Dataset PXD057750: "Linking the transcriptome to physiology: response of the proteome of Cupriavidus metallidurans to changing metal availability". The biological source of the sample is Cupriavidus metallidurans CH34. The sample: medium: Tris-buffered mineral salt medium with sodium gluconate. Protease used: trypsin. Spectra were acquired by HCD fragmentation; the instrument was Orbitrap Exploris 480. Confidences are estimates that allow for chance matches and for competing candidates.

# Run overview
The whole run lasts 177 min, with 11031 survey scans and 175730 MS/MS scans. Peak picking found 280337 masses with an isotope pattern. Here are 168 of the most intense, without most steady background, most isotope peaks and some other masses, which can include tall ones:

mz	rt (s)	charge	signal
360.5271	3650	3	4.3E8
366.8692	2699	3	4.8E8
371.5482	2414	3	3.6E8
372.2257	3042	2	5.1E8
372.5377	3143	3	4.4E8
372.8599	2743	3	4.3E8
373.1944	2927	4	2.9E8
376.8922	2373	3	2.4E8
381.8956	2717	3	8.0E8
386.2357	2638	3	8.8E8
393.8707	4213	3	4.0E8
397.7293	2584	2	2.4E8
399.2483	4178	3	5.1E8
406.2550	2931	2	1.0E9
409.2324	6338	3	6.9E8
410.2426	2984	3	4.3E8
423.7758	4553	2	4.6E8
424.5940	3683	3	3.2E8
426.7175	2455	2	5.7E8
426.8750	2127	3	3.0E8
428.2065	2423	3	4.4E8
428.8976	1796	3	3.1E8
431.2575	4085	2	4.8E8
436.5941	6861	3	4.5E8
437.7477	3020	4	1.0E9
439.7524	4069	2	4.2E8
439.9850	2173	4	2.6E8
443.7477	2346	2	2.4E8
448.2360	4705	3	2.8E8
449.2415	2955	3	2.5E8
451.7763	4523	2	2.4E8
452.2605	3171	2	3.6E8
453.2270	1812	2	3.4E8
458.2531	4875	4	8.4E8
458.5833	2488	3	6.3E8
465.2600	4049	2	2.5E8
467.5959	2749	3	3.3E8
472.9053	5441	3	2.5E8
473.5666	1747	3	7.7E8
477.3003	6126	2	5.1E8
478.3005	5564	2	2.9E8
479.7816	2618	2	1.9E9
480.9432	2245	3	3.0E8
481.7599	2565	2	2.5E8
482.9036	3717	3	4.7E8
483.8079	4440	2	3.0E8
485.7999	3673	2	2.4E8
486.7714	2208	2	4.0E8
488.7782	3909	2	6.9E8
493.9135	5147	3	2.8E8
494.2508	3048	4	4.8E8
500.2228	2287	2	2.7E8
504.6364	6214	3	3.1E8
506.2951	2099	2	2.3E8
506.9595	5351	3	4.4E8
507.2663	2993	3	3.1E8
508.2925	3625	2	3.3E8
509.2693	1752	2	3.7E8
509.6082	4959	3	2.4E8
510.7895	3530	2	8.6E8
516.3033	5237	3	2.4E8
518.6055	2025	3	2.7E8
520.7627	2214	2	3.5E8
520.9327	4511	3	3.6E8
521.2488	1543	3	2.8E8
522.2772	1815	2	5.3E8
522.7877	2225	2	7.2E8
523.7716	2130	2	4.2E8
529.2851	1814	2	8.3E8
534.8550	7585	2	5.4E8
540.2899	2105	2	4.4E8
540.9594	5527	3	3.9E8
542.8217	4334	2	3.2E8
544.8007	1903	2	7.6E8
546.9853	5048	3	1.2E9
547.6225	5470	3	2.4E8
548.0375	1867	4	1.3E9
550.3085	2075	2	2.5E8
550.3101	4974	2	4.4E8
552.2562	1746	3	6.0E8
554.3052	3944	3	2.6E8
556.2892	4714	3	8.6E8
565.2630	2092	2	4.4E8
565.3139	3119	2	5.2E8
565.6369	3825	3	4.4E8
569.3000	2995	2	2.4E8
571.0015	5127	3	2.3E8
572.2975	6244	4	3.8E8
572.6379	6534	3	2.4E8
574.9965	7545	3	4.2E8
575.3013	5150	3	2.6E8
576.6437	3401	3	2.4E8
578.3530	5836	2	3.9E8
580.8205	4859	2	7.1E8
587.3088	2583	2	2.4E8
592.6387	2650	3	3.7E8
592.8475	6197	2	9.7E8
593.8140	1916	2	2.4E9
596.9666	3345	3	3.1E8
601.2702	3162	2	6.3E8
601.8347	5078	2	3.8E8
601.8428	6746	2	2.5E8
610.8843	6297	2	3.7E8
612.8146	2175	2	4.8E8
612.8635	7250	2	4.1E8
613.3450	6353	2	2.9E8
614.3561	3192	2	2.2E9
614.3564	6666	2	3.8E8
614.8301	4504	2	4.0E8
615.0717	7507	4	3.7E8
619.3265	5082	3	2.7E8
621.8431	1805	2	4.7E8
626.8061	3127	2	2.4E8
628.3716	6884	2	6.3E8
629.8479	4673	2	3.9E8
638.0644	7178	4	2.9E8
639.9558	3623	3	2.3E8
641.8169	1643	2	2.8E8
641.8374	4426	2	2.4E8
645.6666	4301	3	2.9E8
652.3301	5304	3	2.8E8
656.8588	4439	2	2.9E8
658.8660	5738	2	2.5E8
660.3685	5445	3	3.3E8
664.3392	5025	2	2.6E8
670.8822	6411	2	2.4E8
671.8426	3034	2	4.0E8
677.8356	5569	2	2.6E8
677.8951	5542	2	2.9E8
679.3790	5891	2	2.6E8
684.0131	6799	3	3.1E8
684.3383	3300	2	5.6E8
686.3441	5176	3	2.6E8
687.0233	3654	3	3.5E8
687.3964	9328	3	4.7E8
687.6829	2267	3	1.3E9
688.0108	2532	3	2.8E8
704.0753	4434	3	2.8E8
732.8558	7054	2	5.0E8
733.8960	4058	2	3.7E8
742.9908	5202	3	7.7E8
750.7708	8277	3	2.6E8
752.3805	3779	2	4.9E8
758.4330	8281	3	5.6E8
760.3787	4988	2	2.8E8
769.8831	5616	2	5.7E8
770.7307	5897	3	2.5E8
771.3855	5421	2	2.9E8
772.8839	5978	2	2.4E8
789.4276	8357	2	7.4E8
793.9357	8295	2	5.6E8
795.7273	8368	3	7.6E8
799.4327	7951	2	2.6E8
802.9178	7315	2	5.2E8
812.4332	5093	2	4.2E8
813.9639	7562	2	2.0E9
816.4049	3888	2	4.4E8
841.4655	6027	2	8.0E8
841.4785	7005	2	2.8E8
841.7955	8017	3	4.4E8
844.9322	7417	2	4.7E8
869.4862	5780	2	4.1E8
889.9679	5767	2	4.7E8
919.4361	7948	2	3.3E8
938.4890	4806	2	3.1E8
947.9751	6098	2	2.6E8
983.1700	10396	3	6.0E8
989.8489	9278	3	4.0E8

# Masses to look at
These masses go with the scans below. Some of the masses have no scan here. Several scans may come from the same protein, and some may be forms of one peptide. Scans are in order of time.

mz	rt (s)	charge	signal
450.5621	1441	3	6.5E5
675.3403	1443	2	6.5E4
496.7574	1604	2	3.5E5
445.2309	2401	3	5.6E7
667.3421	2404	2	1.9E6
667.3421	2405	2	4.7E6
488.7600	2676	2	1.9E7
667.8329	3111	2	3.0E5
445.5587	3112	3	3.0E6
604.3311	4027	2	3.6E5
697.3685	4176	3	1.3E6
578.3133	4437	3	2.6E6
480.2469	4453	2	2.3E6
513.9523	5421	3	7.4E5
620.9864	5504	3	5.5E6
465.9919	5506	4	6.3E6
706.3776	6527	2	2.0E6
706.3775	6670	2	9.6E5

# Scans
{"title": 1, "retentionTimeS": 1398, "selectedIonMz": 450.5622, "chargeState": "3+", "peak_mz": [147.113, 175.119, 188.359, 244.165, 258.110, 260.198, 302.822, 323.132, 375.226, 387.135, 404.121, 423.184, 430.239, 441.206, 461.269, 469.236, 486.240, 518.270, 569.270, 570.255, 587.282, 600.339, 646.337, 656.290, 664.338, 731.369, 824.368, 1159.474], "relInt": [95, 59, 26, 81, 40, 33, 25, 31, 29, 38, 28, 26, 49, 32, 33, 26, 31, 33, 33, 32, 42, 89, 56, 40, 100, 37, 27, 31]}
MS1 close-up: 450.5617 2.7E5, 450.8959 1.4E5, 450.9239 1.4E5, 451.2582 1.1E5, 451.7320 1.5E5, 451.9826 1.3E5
Peptide call: NDKQTVEQM(ox)LK
Chance of being right: 99%
Source protein: Elongation factor Ts (tsf, Q1LNF7)
Peak annotations:
147.113  y1+
260.198  y2+
486.240  b4+
518.270  y4-NH3+
569.270  b5-H2O+
570.255  b5-NH3+
587.282  b5+
600.339  y5-CH4SO+
646.337  y5-H2O+
664.338  y5+

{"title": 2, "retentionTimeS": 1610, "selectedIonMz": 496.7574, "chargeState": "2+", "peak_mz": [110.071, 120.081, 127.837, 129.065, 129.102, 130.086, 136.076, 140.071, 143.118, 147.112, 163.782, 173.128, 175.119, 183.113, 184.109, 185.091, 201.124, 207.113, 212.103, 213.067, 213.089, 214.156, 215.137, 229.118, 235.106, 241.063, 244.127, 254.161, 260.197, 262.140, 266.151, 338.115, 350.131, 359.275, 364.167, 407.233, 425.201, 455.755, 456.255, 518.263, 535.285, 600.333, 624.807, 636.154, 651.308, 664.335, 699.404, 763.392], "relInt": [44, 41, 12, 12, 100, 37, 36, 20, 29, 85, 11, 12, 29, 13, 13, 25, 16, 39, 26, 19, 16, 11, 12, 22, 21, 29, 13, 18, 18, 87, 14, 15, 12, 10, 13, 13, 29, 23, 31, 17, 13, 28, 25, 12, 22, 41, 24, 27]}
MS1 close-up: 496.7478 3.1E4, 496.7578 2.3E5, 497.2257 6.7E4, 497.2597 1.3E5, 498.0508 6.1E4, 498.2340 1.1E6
Against scan 1, the neutral mass is about 357.16 Da lighter. Shared peaks include scan 1's y1+, y2+ and y5+.
Peptide call: QTVEQM(ox)LK
Chance of being right: 99%
Source protein: Elongation factor Ts (tsf, Q1LNF7)
Peak annotations:
129.102  y1-H2O+
130.086  y1-NH3+
147.112  y1+
212.103  b2-H2O+
213.089  b2-NH3+
260.197  y2+
407.233  y3+
518.263  y4-NH3+
535.285  y4+
600.333  y5-CH4SO+
664.335  y5+
699.404  y6-CH4SO+
763.392  y6+

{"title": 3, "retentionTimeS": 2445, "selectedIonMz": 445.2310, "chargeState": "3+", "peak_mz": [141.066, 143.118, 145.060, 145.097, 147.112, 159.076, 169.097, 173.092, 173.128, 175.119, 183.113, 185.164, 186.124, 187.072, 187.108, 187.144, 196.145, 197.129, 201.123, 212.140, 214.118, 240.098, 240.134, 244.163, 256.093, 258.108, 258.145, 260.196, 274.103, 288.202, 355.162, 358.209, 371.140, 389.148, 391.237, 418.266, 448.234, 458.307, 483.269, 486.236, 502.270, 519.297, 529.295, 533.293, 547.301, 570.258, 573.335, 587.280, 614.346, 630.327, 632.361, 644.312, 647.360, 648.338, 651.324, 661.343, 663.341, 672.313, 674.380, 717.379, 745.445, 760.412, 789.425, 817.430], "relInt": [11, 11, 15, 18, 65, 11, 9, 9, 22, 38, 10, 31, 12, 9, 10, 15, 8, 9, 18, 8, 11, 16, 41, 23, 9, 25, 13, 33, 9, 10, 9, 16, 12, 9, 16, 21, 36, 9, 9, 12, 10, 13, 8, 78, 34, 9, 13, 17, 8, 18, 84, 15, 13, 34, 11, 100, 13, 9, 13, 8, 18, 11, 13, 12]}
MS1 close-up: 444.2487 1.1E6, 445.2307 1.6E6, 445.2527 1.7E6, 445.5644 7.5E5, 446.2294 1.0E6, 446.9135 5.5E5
Against scan 1, this peptide measures about 15.99 Da lighter. The peaks in common include that scan's b4+, b5+, y1+ and y2+. Moved by the same mass: scan 1's y5+ to 648.338.
Peptide call: NDKQTVEQMLK
Chance of being right: 99%
Source protein: Elongation factor Ts (tsf, Q1LNF7)
Peak annotations:
147.112  y1+
260.196  y2+
391.237  y3+
486.236  b4+
502.270  y4-NH3+
519.297  y4+
570.258  b5-NH3+
587.280  b5+
630.327  y5-H2O+
648.338  y5+

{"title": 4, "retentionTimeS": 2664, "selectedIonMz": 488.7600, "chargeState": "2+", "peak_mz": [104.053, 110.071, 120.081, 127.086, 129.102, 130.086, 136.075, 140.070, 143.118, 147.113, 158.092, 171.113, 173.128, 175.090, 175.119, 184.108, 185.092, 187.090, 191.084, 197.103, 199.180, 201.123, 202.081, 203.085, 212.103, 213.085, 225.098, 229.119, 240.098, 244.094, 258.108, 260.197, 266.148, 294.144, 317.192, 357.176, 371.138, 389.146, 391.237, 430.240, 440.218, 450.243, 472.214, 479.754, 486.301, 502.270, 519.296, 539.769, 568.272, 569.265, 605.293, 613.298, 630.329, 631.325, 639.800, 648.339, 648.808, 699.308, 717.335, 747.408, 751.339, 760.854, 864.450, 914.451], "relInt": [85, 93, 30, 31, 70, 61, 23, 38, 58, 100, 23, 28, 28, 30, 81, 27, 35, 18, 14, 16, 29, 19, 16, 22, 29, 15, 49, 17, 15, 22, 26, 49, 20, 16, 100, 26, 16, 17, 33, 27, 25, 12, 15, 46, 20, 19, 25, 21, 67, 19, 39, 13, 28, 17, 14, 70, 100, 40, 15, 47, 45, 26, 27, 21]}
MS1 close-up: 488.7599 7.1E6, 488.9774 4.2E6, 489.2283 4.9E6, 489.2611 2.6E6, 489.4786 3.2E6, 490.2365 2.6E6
Compared with scan 2, the neutral mass is about 15.99 Da lighter. Shared peaks include scan 2's y1+ and y2+. Shifted by that mass: scan 2's y3+ to 391.237, y4+ to 519.296, y5+ to 648.339, y6+ to 747.408.
Peptide call: QTVEQMLK
Chance of being right: 99%
Source protein: Elongation factor Ts (tsf, Q1LNF7)
Peak annotations:
104.053  immonium M
129.102  y1-H2O+
130.086  y1-NH3+
147.113  y1+
212.103  b2-H2O+
213.085  b2-NH3+
260.197  y2+
357.176  int VEQ
371.138  int EQM-H2O
389.146  int EQM
391.237  y3+
440.218  b4-H2O+
479.754  precursor-H2O++
502.270  y4-NH3+
519.296  y4+
568.272  b5-H2O+
630.329  y5-H2O+
648.339  y5+
699.308  b6-H2O+
747.408  y6+

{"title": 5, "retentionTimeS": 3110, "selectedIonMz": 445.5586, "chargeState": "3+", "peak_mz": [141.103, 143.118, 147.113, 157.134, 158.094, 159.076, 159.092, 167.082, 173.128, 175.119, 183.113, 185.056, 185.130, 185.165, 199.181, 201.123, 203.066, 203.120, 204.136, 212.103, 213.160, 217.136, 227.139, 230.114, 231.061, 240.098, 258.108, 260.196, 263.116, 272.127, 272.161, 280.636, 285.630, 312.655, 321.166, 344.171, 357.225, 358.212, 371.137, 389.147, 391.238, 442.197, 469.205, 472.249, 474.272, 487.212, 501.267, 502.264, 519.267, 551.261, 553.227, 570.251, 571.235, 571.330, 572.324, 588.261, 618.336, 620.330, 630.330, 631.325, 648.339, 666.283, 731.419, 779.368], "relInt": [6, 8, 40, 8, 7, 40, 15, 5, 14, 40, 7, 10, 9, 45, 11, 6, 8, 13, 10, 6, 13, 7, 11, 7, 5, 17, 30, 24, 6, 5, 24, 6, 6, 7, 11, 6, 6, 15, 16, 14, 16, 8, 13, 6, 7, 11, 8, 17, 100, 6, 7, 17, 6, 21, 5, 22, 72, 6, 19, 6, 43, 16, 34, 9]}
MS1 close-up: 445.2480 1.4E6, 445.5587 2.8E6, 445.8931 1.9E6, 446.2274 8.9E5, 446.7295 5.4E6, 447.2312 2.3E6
Against scan 3, this peptide measures about 0.98 Da heavier. The peaks in common include that scan's y1+, y2+, y3+ and y5+. Shifted by that mass: that scan's b4+ to 487.212, b5+ to 588.261.
Peptide call: N(deam)DKQTVEQMLK
Chance of being right: 95%
Source protein: Elongation factor Ts (tsf, Q1LNF7)
Peak annotations:
147.113  y1+
203.066  a2+
231.061  b2+
260.196  y2+
285.630  b5-H2O++
344.171  b6++
371.137  int EQM-H2O
389.147  int EQM
391.238  y3+
469.205  b4-H2O+
487.212  b4+
502.264  y4-NH3+
570.251  b5-H2O+
571.235  b5-NH3+
588.261  b5+
630.330  y5-H2O+
648.339  y5+

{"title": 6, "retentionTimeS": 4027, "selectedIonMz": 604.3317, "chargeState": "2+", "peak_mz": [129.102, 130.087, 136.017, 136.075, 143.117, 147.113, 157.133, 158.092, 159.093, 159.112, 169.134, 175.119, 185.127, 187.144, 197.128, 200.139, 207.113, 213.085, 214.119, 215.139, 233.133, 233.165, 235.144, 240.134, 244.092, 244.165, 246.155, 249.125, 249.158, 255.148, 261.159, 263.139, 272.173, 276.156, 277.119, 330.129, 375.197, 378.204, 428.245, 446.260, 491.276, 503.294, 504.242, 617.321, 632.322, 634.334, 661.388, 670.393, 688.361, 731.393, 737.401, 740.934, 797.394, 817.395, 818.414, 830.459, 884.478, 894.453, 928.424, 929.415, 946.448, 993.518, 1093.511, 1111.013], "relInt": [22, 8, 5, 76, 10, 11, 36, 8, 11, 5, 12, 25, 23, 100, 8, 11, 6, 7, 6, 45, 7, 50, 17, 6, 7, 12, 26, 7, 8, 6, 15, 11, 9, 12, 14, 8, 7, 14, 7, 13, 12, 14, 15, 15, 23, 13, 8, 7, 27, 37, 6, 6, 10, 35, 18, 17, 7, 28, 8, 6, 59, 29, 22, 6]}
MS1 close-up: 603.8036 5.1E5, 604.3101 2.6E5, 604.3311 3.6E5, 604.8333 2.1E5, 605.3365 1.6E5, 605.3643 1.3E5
Peptide call: TLYVVGEGIEK
Chance of being right: 99%
Source protein: Elongation factor Ts (tsf, Q1LNF7)
Peak annotations:
129.102  y1-H2O+
130.087  y1-NH3+
136.075  immonium Y
147.113  y1+
187.144  a2+
197.128  b2-H2O+
215.139  b2+
244.092  int GEG
276.156  y2+
378.204  b3+
428.245  y4-H2O+
446.260  y4+
632.322  y6+
731.393  y7+
830.459  y8+
993.518  y9+

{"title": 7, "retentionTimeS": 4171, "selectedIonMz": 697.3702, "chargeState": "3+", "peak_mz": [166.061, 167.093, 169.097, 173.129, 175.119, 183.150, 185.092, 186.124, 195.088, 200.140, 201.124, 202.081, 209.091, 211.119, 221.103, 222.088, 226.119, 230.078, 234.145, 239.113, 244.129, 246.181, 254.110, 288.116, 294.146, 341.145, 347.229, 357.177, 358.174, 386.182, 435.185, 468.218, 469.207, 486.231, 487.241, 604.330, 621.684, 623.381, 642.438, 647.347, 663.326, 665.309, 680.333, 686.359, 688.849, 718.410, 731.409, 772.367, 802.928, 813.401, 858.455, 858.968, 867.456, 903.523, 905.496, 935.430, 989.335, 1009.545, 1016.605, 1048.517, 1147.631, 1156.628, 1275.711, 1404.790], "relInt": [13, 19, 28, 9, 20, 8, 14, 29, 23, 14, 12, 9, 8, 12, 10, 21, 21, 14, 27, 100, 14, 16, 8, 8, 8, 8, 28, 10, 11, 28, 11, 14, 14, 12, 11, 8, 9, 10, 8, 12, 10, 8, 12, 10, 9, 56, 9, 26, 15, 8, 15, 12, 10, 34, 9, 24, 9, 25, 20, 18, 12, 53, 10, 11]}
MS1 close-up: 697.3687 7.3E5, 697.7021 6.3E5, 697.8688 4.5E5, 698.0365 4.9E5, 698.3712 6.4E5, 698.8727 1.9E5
Against scan 3, the neutral mass is about 756.42 Da heavier. The peaks in common include scan 3's b4+. Moved by the same mass: that scan's y1+ to 903.523 (y8+ here), y2+ to 1016.605 (y9+ here), y3+ to 1147.631 (y10+ here), y4+ to 1275.711 (y11+ here).
Peptide call: NDKQTVEQMLK(cam)GVNTTVK
Chance of being right: 75%
Source protein: Elongation factor Ts (tsf, Q1LNF7), if the peptide is right
Peak annotations:
202.081  a2+
230.078  b2+
246.181  y2+
294.146  b5++
341.145  b3-NH3+
347.229  y3+
357.177  int VEQ
358.174  b3+
468.218  b4-H2O+
469.207  b4-NH3+
486.231  b4+
686.359  b6+
718.410  y7+
802.928  y14++
813.401  b14-NH3++
858.455  y15-NH3++
903.523  y8+
1016.605  y9+
1147.631  y10+
1275.711  y11+

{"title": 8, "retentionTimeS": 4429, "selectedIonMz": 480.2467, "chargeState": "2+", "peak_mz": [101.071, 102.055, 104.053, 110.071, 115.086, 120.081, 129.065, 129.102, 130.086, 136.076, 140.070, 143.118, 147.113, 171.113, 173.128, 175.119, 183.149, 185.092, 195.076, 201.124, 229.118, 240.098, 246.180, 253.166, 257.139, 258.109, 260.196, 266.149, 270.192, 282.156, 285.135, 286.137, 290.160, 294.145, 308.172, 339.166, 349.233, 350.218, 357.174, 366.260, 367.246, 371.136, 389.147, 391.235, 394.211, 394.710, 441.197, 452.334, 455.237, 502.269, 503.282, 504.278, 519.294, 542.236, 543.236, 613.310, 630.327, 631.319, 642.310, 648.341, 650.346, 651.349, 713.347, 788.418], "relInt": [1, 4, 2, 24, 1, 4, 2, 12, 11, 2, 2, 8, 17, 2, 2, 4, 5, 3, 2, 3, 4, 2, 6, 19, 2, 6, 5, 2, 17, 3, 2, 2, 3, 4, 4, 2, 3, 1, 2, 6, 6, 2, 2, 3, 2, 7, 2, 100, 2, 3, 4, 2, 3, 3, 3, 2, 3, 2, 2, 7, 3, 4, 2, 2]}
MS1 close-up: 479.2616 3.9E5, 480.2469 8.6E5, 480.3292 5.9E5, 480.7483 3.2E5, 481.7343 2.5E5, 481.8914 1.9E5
Relative to scan 4, the neutral mass is about 17.03 Da lighter. Shared peaks include that scan's y1+, y2+, y3+, y4+ and y5+.
Peptide call: (pyro)-QTVEQMLK
Chance of being right: 99%
Source protein: Elongation factor Ts (tsf, Q1LNF7)
Peak annotations:
101.071  immonium Q
102.055  immonium E
104.053  immonium M
129.102  y1-H2O+
130.086  y1-NH3+
147.113  y1+
185.092  a2+
195.076  b2-H2O+
260.196  y2+
294.145  b3-H2O+
391.235  y3+
441.197  b4+
502.269  y4-NH3+
519.294  y4+
630.327  y5-H2O+
648.341  y5+

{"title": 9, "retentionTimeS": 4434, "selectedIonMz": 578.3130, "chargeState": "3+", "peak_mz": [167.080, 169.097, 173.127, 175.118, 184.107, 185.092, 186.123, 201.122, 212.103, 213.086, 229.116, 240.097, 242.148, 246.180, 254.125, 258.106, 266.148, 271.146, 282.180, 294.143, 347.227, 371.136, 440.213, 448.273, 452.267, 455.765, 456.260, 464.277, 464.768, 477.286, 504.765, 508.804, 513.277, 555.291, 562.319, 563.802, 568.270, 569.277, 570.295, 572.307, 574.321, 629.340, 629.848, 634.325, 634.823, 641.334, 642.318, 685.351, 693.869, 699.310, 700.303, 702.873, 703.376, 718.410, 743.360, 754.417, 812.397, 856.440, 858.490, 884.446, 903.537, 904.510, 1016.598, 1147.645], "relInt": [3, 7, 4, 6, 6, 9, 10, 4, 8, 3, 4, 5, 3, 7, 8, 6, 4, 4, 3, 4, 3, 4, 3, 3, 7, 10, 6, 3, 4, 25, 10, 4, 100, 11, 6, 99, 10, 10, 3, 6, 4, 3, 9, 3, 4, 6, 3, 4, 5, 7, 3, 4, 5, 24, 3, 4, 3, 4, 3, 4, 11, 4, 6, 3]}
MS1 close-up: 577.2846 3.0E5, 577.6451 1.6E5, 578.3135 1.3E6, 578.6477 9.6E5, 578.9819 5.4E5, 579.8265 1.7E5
Against scan 4, the neutral mass is about 756.41 Da heavier. Moved by the same mass: that scan's y1+ to 903.537 (y8+ here), y2+ to 1016.598 (y9+ here), y3+ to 1147.645 (y10+ here).
Peptide call: QTVEQMLK(cam)GVNTTVK
Chance of being right: 75%
Source protein: Elongation factor Ts (tsf, Q1LNF7), if the peptide is right
Peak annotations:
212.103  b2-H2O+
213.086  b2-NH3+
246.180  y2+
347.227  y3+
440.213  b4-H2O+
448.273  y4+
452.267  y8++
508.804  y9++
562.319  y5+
568.270  b5-H2O+
572.307  precursor-H2O+++
574.321  y10++
629.340  y11-H2O++
629.848  y11-NH3++
634.325  b11-H2O++
634.823  b11-NH3++
685.351  b12-NH3++
693.869  b12++
699.310  b6-H2O+
700.303  b6-NH3+
702.873  y12++
703.376  y12++ iso1
718.410  y7+
812.397  b7-H2O+
903.537  y8+
1016.598  y9+
1147.645  y10+

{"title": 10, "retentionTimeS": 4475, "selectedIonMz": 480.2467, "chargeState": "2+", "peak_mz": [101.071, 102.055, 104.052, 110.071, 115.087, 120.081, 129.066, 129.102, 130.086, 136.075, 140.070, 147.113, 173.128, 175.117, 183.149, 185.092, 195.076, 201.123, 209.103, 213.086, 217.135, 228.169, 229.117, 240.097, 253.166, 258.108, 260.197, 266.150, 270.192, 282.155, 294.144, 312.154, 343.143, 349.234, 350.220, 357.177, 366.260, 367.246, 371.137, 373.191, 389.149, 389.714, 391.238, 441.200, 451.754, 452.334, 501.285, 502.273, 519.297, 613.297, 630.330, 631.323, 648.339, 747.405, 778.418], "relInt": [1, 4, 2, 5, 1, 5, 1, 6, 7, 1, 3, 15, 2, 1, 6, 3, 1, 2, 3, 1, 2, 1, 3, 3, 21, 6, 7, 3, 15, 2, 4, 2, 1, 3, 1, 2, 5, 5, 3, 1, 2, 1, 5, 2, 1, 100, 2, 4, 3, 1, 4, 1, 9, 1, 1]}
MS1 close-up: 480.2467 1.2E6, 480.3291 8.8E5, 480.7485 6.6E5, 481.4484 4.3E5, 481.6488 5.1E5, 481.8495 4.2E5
Same precursor as scan 8. The peaks in common include scan 8's b4+, y1+, y2+, y3+, y4+ and y5+.
Peptide call: (pyro)-QTVEQMLK
Chance of being right: 99%
Source protein: Elongation factor Ts (tsf, Q1LNF7)
Peak annotations:
101.071  immonium Q
102.055  immonium E
104.052  immonium M
129.102  y1-H2O+
130.086  y1-NH3+
147.113  y1+
185.092  a2+
195.076  b2-H2O+
213.086  b2+
260.197  y2+
294.144  b3-H2O+
312.154  b3+
357.177  int VEQ
371.137  int EQM-H2O
373.191  int QML
389.149  int EQM
391.238  y3+
441.200  b4+
501.285  y4-H2O+
502.273  y4-NH3+
519.297  y4+
630.330  y5-H2O+
648.339  y5+
747.405  y6+

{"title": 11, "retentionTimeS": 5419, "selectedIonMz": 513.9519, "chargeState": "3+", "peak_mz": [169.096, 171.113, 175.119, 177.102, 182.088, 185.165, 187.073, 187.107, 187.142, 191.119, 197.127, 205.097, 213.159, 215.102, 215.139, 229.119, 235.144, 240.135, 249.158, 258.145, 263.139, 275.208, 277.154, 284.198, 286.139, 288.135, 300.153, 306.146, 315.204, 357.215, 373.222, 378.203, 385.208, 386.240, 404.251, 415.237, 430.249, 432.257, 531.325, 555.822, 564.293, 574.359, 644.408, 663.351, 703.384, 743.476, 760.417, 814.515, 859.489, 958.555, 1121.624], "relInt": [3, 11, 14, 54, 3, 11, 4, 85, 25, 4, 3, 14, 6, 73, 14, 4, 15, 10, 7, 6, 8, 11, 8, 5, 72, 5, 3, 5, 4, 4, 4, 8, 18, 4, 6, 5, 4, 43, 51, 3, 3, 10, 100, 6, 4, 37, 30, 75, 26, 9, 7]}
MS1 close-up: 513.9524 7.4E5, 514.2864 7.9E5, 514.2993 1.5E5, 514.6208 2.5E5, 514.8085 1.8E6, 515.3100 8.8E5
Peptide call: GFTLYVVGEGIEKK
Chance of being right: 99%
Source protein: Elongation factor Ts (tsf, Q1LNF7)
Peak annotations:
177.102  a2+
205.097  b2+
275.208  y2+
288.135  b3-H2O+
300.153  int EGI
306.146  b3+
378.203  int TLY
386.240  y3-H2O+
404.251  y3+
430.249  y8++
574.359  y5+
663.351  b6-H2O+
760.417  y7+
859.489  y8+
958.555  y9+
1121.624  y10+
Likely co-fragmented peptide: DVAVLVGSLR (2+, m/z 514.81): y1+ 175.119, b2+ 215.102, b3+ 286.139, b4+ 385.208, y4+ 432.257, y5+ 531.325, y6+ 644.408, y7+ 743.476, y8+ 814.515

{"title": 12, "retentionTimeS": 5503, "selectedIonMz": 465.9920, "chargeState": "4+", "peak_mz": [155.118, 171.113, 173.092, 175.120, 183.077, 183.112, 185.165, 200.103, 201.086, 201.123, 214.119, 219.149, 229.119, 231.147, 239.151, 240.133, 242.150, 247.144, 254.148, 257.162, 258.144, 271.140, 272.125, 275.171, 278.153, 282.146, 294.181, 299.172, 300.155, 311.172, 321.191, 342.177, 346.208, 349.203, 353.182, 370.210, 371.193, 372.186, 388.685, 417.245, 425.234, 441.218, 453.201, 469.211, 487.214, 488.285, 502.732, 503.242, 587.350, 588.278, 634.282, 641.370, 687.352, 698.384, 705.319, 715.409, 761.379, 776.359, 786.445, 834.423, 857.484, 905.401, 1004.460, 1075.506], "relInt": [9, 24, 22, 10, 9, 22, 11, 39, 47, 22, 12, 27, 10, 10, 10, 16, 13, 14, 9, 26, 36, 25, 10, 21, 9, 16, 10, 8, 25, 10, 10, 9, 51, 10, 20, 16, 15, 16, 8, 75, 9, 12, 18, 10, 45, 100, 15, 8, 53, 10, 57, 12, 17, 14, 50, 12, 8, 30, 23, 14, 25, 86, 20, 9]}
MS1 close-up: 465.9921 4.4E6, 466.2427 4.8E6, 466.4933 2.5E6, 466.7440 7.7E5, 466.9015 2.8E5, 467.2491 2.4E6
Peptide call: KQDDFAAEVAAQVAAAQK
Chance of being right: 99%
Source protein: Elongation factor Ts (tsf, Q1LNF7)
Peak annotations:
171.113  int VA
173.092  int AE-CO
183.077  int AE-H2O
200.103  int AQ
201.086  int AE
201.123  int EV-CO
214.119  int AAA
229.119  int EV
239.151  b2-H2O+
240.133  b2-NH3+
242.150  int VAA
257.162  b2+
258.144  y2-NH3+
271.140  int AAQ
272.125  int AAE
275.171  y2+
282.146  int AEV-H2O
294.181  y6++
299.172  int AQV
300.155  int AEV
342.177  int AAAQ
346.208  y3+
370.210  int VAAQ
371.193  int AAEV
372.186  b3+
388.685  b7++
417.245  y4+
453.201  b8++
487.214  b4+
488.285  y5+
502.732  b9++
587.350  y6+
634.282  b5+
698.384  y7-NH3+
705.319  b6+
715.409  y7+
776.359  b7+
786.445  y8+
857.484  y9+
905.401  b8+
1004.460  b9+
1075.506  b10+

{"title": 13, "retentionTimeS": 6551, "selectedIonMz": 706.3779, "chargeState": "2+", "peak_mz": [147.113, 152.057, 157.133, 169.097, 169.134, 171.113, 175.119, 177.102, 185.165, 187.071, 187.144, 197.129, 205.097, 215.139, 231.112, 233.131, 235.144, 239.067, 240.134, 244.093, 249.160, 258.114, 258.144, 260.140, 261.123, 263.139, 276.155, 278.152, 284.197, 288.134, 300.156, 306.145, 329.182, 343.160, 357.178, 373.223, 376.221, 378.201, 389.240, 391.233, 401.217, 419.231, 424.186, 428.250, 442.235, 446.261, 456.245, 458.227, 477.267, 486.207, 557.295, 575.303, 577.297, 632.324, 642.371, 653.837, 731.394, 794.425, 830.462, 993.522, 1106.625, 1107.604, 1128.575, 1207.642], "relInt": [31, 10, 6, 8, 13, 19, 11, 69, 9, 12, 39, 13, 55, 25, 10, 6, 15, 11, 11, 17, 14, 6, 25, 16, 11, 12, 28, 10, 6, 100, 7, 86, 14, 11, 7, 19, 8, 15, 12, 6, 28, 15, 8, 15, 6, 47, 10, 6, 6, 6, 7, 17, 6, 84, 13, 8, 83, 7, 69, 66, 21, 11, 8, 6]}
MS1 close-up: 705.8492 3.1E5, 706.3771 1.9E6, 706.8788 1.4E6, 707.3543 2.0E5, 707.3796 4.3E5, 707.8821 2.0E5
Compared with scan 11, the neutral mass is about 128.09 Da lighter. The peaks in common include scan 11's b2+ and b3+. Moved by the same mass: scan 11's y2+ to 147.113 (y1+ here), y3+ to 276.155 (y2+ here), y5+ to 446.261 (y4+ here), y7+ to 632.324 (y6+ here), y8+ to 731.394 (y7+ here).
Peptide call: GFTLYVVGEGIEK
Chance of being right: 99%
Source protein: Elongation factor Ts (tsf, Q1LNF7)
Peak annotations:
147.113  y1+
171.113  int GI
177.102  a2+
187.071  int GE
187.144  int TL-CO
197.129  int TL-H2O
205.097  b2+
215.139  int TL
235.144  int YV-CO
244.093  int GEG
258.144  y2-H2O+
263.139  int YV
276.155  y2+
278.152  a3+
288.134  b3-H2O+
300.156  int EGI
306.145  b3+
343.160  int VGEG
357.178  int GEGI
376.221  int LYV
378.201  int TLY
389.240  y3+
391.233  a4+
401.217  b4-H2O+
419.231  b4+
428.250  y4-H2O+
446.261  y4+
477.267  int TLYV
557.295  y5-H2O+
575.303  y5+
632.324  y6+
731.394  y7+
830.462  y8+
993.522  y9+

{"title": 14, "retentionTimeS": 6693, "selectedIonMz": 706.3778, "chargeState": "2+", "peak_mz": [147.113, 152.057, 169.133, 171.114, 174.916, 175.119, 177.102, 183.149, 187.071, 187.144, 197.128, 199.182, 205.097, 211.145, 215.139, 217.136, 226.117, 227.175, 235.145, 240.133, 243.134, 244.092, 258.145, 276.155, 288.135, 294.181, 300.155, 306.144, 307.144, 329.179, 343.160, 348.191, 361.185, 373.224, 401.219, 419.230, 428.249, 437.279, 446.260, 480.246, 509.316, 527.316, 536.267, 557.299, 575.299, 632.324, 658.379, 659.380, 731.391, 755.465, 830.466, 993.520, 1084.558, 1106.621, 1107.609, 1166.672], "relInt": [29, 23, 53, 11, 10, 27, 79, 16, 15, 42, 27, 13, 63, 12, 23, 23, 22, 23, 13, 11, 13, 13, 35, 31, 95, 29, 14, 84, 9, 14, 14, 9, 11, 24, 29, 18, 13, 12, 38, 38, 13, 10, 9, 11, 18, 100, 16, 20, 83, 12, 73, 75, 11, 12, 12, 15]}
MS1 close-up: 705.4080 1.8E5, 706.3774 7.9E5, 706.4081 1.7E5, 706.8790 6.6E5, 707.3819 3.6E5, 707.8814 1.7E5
The same precursor as scan 13, but 2 min later. Shared peaks include scan 13's y1+, y2+, y4+, y5+, y6+, y7+, y8+ and y9+.
Peptide call: GFTLYVVGEGIEK
Chance of being right: 99%
Source protein: Elongation factor Ts (tsf, Q1LNF7)
Peak annotations:
147.113  y1+
171.114  int GI
177.102  a2+
187.071  int GE
187.144  int TL-CO
197.128  int TL-H2O
205.097  b2+
215.139  int TL
243.134  int IE
244.092  int GEG
258.145  y2-H2O+
276.155  y2+
288.135  b3-H2O+
300.155  int EGI
306.144  b3+
343.160  int VGEG
401.219  b4-H2O+
419.230  b4+
428.249  y4-H2O+
446.260  y4+
557.299  y5-H2O+
575.299  y5+
632.324  y6+
731.391  y7+
830.466  y8+
993.520  y9+
1106.621  y10+

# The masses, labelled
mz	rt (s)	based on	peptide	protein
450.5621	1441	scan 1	NDKQTVEQM(ox)LK	tsf
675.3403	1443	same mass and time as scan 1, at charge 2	NDKQTVEQM(ox)LK	tsf
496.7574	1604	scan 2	QTVEQM(ox)LK	tsf
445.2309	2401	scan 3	NDKQTVEQMLK	tsf
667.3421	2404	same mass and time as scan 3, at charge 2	NDKQTVEQMLK	tsf
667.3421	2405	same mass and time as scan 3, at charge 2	NDKQTVEQMLK	tsf
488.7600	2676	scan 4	QTVEQMLK	tsf
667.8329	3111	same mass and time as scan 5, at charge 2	N(deam)DKQTVEQMLK	tsf
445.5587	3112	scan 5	N(deam)DKQTVEQMLK	tsf
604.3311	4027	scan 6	TLYVVGEGIEK	tsf
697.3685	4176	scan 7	NDKQTVEQMLK(cam)GVNTTVK (uncertain)	tsf, if the peptide is right
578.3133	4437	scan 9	QTVEQMLK(cam)GVNTTVK (uncertain)	tsf, if the peptide is right
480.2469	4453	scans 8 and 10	(pyro)-QTVEQMLK	tsf
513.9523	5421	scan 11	GFTLYVVGEGIEKK	tsf
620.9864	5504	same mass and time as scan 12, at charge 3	KQDDFAAEVAAQVAAAQK	tsf
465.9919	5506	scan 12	KQDDFAAEVAAQVAAAQK	tsf
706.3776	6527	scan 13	GFTLYVVGEGIEK	tsf
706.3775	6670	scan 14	GFTLYVVGEGIEK	tsf

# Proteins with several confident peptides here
- Scans 1, 2, 3, 4, 5, 6, 8, 10, 11, 12, 13 and 14: 6 peptides of Elongation factor Ts (tsf, Q1LNF7). These scans cover residues 243-253 and 261-291 of its 292 residues. Scans 7 and 9 may belong here too.